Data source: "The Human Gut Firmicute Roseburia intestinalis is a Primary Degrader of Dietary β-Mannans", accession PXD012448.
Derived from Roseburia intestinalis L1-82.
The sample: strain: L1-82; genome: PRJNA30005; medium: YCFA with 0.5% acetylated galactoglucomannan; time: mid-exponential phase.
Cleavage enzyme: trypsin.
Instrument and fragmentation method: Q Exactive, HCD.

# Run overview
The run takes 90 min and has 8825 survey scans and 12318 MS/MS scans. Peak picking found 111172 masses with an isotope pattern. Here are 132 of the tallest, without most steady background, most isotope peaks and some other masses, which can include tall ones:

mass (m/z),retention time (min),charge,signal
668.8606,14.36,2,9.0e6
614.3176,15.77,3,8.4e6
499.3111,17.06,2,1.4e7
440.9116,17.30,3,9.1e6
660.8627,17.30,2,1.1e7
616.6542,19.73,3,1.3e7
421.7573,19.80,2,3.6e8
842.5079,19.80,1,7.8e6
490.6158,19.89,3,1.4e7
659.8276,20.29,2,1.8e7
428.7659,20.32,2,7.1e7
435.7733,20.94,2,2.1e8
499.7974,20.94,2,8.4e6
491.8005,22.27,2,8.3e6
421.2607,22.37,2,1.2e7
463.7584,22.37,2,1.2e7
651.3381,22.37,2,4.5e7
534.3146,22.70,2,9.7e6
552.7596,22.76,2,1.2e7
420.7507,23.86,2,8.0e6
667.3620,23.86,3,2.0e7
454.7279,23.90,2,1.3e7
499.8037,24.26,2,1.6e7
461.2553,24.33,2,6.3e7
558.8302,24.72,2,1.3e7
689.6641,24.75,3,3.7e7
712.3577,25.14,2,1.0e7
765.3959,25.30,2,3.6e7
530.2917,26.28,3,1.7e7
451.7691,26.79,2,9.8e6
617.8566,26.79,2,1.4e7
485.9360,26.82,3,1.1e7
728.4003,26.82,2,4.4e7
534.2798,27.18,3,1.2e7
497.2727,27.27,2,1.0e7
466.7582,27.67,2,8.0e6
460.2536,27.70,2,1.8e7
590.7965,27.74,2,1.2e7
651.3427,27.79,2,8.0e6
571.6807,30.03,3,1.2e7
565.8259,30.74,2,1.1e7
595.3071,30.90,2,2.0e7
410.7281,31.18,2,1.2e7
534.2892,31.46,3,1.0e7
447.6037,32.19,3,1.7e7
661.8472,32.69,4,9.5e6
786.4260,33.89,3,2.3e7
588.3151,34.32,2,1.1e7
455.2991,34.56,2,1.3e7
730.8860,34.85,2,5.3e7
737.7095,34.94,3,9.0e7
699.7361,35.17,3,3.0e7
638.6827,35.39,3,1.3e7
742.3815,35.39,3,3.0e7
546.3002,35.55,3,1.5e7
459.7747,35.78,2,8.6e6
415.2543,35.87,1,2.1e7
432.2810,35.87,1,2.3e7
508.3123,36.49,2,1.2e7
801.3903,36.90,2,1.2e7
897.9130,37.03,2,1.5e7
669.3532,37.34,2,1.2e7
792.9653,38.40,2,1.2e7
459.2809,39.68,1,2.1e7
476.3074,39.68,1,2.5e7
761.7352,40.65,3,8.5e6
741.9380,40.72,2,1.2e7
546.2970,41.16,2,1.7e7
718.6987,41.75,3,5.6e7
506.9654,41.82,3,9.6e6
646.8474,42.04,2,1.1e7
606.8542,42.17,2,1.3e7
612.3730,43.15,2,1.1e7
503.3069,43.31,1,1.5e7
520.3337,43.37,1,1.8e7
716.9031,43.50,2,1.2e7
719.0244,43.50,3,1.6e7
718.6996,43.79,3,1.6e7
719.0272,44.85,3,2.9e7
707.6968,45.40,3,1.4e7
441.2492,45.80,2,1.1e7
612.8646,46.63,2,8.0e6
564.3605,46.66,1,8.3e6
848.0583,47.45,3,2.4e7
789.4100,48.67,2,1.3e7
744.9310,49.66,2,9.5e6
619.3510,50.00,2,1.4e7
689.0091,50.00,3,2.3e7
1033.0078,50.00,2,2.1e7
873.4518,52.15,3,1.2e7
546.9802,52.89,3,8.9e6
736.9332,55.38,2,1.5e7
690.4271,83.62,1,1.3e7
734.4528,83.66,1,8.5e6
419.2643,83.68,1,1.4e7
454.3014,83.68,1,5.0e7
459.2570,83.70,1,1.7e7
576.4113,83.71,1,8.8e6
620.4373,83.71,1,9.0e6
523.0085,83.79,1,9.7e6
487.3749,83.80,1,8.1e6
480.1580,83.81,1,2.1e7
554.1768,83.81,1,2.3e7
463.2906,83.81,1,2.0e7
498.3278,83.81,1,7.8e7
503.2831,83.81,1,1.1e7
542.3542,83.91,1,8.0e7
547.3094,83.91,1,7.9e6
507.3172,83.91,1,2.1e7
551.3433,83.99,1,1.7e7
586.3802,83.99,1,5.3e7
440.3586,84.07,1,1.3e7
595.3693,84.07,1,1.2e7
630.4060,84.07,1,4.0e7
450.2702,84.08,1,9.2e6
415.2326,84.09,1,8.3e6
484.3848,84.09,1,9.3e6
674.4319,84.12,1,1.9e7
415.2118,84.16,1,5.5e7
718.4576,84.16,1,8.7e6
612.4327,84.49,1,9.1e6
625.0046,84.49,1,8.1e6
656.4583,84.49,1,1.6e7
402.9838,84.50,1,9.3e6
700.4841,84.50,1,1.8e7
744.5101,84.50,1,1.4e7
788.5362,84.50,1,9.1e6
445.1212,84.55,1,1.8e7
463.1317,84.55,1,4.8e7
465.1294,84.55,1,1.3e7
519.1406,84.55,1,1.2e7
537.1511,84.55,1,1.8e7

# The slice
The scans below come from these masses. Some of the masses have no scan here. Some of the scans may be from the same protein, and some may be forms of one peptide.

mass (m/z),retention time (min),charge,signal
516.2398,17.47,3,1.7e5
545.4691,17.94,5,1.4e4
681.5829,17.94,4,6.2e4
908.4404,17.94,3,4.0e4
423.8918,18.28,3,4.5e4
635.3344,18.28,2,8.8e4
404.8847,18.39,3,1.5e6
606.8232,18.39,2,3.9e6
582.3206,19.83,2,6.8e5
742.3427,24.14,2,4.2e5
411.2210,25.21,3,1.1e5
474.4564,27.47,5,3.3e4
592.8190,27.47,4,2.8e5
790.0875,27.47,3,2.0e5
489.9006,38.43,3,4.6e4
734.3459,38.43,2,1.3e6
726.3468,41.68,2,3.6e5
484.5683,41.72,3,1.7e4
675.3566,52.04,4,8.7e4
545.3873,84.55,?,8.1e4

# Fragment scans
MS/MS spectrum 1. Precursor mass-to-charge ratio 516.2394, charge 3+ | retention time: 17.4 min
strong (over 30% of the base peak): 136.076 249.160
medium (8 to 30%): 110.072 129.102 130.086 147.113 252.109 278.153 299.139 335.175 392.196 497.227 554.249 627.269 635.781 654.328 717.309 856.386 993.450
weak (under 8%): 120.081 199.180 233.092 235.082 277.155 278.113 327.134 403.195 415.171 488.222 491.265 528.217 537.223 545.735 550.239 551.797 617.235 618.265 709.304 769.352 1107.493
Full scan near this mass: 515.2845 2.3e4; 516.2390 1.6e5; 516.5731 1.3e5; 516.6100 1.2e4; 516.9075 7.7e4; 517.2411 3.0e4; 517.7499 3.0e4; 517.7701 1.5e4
Suggested sequence: IYYNHSDYVGGMK (almost certain, 99%)
Protein: Large ribosomal subunit protein uL13 (rplM, C7G8L1)
Interpreted peaks:
147.11 y1
278.15 y2
335.18 y3
392.20 y4
491.27 y5
654.33 y6
769.35 y7
856.39 y8
993.45 y9
497.23 y9^2
1107.49 y10
554.25 y10^2
635.78 y11^2
717.31 y12^2
277.16 b2
129.10 y1-18
130.09 y1-17
488.22 y9-18^2
545.74 y10-17^2
627.27 y11-17^2
249.16 a2
252.11 internal-NH
278.11 internal-YN
299.14 internal-YY-28
327.13 internal-YY
415.17 internal-YNH
110.07 H immonium
136.08 Y immonium

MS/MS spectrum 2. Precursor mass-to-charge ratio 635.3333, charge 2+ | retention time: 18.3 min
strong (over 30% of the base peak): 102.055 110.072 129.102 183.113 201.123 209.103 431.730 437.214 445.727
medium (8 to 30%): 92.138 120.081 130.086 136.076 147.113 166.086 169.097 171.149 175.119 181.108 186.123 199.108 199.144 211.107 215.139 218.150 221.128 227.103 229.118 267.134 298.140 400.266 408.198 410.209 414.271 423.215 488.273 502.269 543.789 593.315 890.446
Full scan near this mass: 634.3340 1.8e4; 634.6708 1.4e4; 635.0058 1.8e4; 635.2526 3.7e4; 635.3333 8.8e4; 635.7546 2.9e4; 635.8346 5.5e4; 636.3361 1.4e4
Suggested sequence: HAAQK[Carbamidomethyl]PEALTF (highly likely, 90%)
Protein: Large ribosomal subunit protein uL13 (rplM, C7G8L1)
Interpreted peaks:
166.09 y1
267.13 y2
209.10 b2
408.20 b4
593.32 b5
410.21 b7^2
890.45 b8
445.73 b8^2
502.27 b9^2
437.21 b8-17^2
543.79 b10-18^2
181.11 a2
199.11 internal-PE-28
215.14 internal-LT
227.10 internal-PE
298.14 internal-PEA
102.06 E immonium
110.07 H immonium
120.08 F immonium

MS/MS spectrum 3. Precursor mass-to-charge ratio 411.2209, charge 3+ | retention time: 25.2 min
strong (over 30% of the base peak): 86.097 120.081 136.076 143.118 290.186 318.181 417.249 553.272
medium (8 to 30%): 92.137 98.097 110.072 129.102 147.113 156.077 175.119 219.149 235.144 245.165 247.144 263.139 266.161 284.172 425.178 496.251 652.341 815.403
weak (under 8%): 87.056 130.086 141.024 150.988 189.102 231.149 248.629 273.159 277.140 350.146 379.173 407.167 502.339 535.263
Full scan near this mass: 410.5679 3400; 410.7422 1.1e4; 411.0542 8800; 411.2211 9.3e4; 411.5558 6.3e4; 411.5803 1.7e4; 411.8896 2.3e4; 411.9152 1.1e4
Suggested sequence: [Carbamidomethyl]-LFVYVGPDHK (more likely than not, 70%)
Protein: Large ribosomal subunit protein uL13 (rplM, C7G8L1), if the peptide is right
Interpreted peaks:
147.11 y1
284.17 y2
496.25 y4
248.63 y4^2
553.27 y5
277.14 y5^2
652.34 y6
815.40 y7
318.18 b2
417.25 b3
129.10 y1-18
130.09 y1-17
266.16 y2-18
535.26 y5-18
143.12 a1
290.19 a2
219.15 internal-FV-28
235.14 internal-VY-28
247.14 internal-FV
263.14 internal-VY
350.15 internal-PDH
407.17 internal-GPDH
86.10 L/I immonium
110.07 H immonium
120.08 F immonium
136.08 Y immonium

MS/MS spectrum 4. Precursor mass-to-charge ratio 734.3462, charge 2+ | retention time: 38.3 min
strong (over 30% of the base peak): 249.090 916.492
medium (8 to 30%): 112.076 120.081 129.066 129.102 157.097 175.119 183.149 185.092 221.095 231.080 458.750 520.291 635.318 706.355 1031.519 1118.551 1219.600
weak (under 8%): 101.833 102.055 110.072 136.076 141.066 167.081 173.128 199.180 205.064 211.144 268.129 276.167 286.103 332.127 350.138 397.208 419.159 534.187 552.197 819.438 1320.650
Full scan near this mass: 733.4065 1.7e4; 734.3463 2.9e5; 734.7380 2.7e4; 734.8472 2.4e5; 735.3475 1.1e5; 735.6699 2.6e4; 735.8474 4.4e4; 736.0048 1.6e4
Suggested sequence: M[Oxidation]TTSDPIADMLTR (almost certain, 99%)
Protein: Small ribosomal subunit protein uS8 (rpsH, C7GCZ1)
Interpreted peaks:
175.12 y1
276.17 y2
520.29 y4
635.32 y5
706.36 y6
819.44 y7
916.49 y8
458.75 y8^2
1031.52 y9
1118.55 y10
1219.60 y11
1320.65 y12
249.09 b2
350.14 b3
552.20 b5
185.09 b2-64
231.08 b2-18
332.13 b3-18
419.16 b4-18
534.19 b5-18
221.10 a2
183.15 internal-PI-28
211.14 internal-PI
397.21 internal-DPIA

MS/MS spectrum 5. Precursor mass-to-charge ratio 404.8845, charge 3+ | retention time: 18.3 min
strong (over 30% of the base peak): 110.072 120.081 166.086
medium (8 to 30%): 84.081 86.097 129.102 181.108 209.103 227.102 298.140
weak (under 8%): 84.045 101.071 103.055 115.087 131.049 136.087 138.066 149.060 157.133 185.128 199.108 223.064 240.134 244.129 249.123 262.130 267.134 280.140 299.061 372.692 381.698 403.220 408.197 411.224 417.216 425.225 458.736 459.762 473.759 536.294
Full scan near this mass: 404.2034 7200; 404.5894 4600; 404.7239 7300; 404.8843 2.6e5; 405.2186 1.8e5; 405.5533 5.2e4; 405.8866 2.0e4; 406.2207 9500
Relative to scan 2, the neutral mass is about 57.02 Da lighter. Recurring here: that scan's b2, b4, y1 and y2. Moved by the same mass, divided by the ion's charge: scan 2's b5 to 536.29, b7^2 to 381.70, b8^2 to 417.22, b9^2 to 473.76.
Suggested sequence: HAAQKPEALTF (almost certain, 99%)
Protein: Large ribosomal subunit protein uL13 (rplM, C7G8L1)
Interpreted peaks:
166.09 y1
267.13 y2
209.10 b2
280.14 b3
408.20 b4
536.29 b5
381.70 b7^2
417.22 b8^2
473.76 b9^2
249.12 y2-18
262.13 b3-18
372.69 b7-18^2
181.11 a2
157.13 internal-AL-28
185.13 internal-AL
199.11 internal-PE-28
227.10 internal-PE
298.14 internal-PEA
411.22 internal-PEAL
84.05 E-18 immonium
84.08 K-17 immonium
86.10 L/I immonium
101.07 Q immonium
110.07 H immonium
120.08 F immonium

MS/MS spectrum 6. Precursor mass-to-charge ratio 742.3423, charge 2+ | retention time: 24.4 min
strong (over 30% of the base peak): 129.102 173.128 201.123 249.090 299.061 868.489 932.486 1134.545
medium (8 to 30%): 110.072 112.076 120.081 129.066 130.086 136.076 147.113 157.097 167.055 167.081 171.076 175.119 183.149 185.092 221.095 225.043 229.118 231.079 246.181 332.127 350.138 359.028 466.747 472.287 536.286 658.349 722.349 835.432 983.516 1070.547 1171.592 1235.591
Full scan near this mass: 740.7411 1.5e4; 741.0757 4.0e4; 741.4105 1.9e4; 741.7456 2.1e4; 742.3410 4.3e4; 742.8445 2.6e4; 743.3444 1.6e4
Against scan 4, the neutral mass is about 15.99 Da heavier. Recurring here: that scan's b2, b3 and y1. Moved by the same mass, divided by the ion's charge: scan 4's y4 to 536.29, y6 to 722.35, y7 to 835.43, y8 to 932.49, y8^2 to 466.75.
Suggested sequence: M[Oxidation]TTSDPIADM[Oxidation]LTR (almost certain, 99%)
Protein: Small ribosomal subunit protein uS8 (rpsH, C7GCZ1)
Interpreted peaks:
175.12 y1
536.29 y4
722.35 y6
835.43 y7
932.49 y8
466.75 y8^2
1134.55 y10
1235.59 y11
249.09 b2
350.14 b3
472.29 y4-64
658.35 y6-64
868.49 y8-64
983.52 y9-64
1070.55 y10-64
1171.59 y11-64
185.09 b2-64
231.08 b2-18
332.13 b3-18
221.10 a2

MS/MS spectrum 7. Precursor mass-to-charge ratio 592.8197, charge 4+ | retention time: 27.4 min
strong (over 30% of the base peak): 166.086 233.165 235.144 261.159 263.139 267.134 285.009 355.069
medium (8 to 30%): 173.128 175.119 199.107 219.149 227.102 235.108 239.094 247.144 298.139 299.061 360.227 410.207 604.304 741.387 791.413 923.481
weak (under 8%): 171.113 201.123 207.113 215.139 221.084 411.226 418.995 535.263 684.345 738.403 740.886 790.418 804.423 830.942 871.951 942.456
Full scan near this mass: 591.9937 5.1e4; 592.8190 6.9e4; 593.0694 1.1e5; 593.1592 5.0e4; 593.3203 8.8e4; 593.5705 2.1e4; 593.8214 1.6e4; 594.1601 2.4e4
Suggested sequence: LFVYVGPDHKHAAQKPEALTF (highly likely, 90%)
Protein: Large ribosomal subunit protein uL13 (rplM, C7G8L1)
Interpreted peaks:
166.09 y1
267.13 y2
923.48 y17^2
261.16 b2
360.23 b3
233.17 a2
298.14 internal-PEA
410.21 internal-FVY
411.23 internal-PEAL

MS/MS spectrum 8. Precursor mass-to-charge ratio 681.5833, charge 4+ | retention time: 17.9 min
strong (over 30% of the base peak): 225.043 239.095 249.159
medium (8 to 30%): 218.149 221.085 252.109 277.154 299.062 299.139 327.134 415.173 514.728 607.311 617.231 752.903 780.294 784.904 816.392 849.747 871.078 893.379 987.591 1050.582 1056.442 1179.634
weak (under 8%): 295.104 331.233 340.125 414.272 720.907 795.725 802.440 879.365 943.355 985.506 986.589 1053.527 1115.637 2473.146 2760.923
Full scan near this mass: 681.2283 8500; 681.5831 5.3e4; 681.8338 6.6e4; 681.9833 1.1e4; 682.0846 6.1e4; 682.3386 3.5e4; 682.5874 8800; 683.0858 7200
Suggested sequence: IYYNHSDYVGGM[Oxidation]KETTLKEM[Oxidation]LAK (highly likely, 90%)
Protein: Large ribosomal subunit protein uL13 (rplM, C7G8L1)
Interpreted peaks:
218.15 y2
331.23 y3
607.31 y5
1050.58 y9
1179.63 y10
784.90 y14^2
816.39 y21^3
277.15 b2
893.38 b7
1056.44 b8
414.27 y4-64
986.59 y9-64
1115.64 y10-64
752.90 y14-64^2
249.16 a2
252.11 internal-NH
299.14 internal-YY-28
327.13 internal-YY
340.13 internal-HSD
415.17 internal-YNH

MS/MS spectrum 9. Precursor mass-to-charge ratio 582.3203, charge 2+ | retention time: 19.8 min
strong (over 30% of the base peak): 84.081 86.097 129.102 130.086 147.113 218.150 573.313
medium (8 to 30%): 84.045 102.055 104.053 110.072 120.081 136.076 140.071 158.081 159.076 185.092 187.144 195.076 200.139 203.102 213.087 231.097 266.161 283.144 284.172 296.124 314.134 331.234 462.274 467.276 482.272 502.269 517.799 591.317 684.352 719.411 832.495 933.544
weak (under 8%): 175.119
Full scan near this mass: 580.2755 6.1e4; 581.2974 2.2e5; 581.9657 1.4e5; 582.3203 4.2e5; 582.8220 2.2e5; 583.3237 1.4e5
Suggested sequence: ETTLKEMLAK (almost certain, 99%)
Protein: Large ribosomal subunit protein uL13 (rplM, C7G8L1)
Interpreted peaks:
147.11 y1
218.15 y2
331.23 y3
462.27 y4
591.32 y5
719.41 y6
832.50 y7
933.54 y8
467.28 y8^2
517.80 y9^2
231.10 b2
129.10 y1-18
130.09 y1-17
200.14 y2-18
213.09 b2-18
314.13 b3-18
684.35 b6-18
102.06 a1
203.10 a2
502.27 internal-LKEM
84.05 E-18 immonium
84.08 K-17 immonium
86.10 L/I immonium
104.05 M immonium

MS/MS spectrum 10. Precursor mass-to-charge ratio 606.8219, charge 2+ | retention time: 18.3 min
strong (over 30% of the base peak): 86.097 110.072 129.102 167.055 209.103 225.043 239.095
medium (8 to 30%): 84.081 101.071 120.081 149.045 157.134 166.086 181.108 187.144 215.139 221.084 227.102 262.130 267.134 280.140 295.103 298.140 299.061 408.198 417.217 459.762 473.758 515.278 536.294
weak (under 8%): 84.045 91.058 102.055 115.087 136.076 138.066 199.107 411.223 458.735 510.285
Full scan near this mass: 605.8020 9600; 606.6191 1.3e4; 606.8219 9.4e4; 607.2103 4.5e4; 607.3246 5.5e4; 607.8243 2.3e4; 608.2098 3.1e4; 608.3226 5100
Same neutral mass as scan 5, at another charge and at about the same time. Shared peaks include that scan's b2, b3, b4, b5, b8^2, b9^2, y1 and y2.
Suggested sequence: HAAQKPEALTF (almost certain, 99%)
Protein: Large ribosomal subunit protein uL13 (rplM, C7G8L1)
Interpreted peaks:
166.09 y1
267.13 y2
209.10 b2
280.14 b3
408.20 b4
536.29 b5
417.22 b8^2
473.76 b9^2
262.13 b3-18
515.28 b10-18^2
181.11 a2
187.14 internal-LT-28
199.11 internal-PE-28
215.14 internal-LT
227.10 internal-PE
298.14 internal-PEA
411.22 internal-PEAL
84.05 E-18 immonium
84.08 K-17 immonium
86.10 L/I immonium
101.07 Q immonium
102.06 E immonium
110.07 H immonium
120.08 F immonium

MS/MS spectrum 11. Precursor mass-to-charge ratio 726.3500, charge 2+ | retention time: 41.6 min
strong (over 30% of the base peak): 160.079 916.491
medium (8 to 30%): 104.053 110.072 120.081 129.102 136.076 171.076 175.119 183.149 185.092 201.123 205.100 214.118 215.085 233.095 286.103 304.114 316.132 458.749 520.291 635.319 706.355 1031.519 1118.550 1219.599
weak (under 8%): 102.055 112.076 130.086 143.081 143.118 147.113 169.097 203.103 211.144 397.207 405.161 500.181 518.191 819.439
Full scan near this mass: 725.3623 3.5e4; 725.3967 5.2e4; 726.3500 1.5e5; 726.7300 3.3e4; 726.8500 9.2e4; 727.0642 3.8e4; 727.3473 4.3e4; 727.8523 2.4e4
Against scan 4, the neutral mass is about 15.99 Da lighter. Recurring here: that scan's y5, y6, y7, y8, y8^2, y9, y10 and y11. Moved by the same mass: scan 4's b2 to 233.10.
Suggested sequence: MTTSDPIADMLTR (almost certain, 99%)
Protein: Small ribosomal subunit protein uS8 (rpsH, C7GCZ1)
Interpreted peaks:
175.12 y1
520.29 y4
635.32 y5
706.36 y6
819.44 y7
916.49 y8
458.75 y8^2
1031.52 y9
1118.55 y10
1219.60 y11
233.10 b2
215.09 b2-18
316.13 b3-18
518.19 b5-18
205.10 a2
183.15 internal-PI-28
185.09 internal-TT-18
203.10 internal-TT
211.14 internal-PI
286.10 internal-TSD-18
304.11 internal-TSD
397.21 internal-DPIA
405.16 internal-TTSD
104.05 M immonium

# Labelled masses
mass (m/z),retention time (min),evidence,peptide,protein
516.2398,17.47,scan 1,IYYNHSDYVGGMK,rplM
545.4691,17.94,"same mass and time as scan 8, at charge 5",IYYNHSDYVGGM[Oxidation]KETTLKEM[Oxidation]LAK,rplM
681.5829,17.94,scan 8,IYYNHSDYVGGM[Oxidation]KETTLKEM[Oxidation]LAK,rplM
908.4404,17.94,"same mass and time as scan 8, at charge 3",IYYNHSDYVGGM[Oxidation]KETTLKEM[Oxidation]LAK,rplM
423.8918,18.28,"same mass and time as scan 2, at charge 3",HAAQK[Carbamidomethyl]PEALTF,rplM
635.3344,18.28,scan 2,HAAQK[Carbamidomethyl]PEALTF,rplM
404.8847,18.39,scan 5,HAAQKPEALTF,rplM
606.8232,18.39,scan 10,HAAQKPEALTF,rplM
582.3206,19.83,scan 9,ETTLKEMLAK,rplM
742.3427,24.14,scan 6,M[Oxidation]TTSDPIADM[Oxidation]LTR,rpsH
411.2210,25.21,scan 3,[Carbamidomethyl]-LFVYVGPDHK (uncertain),"rplM, if the peptide is right"
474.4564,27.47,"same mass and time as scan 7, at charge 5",LFVYVGPDHKHAAQKPEALTF,rplM
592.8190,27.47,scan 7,LFVYVGPDHKHAAQKPEALTF,rplM
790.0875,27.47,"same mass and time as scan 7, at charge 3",LFVYVGPDHKHAAQKPEALTF,rplM
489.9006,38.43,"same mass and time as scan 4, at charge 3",M[Oxidation]TTSDPIADMLTR,rpsH
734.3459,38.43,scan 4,M[Oxidation]TTSDPIADMLTR,rpsH
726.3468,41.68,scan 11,MTTSDPIADMLTR,rpsH
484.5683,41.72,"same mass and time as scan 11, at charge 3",MTTSDPIADMLTR,rpsH
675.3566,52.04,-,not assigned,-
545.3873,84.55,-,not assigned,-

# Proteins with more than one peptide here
- Scans 1, 2, 5, 7, 8, 9 and 10: 5 peptides of Large ribosomal subunit protein uL13 (rplM, C7G8L1). These scans cover residues 73-95 and 122-142 of its 142 residues. Scan 3 may belong here too.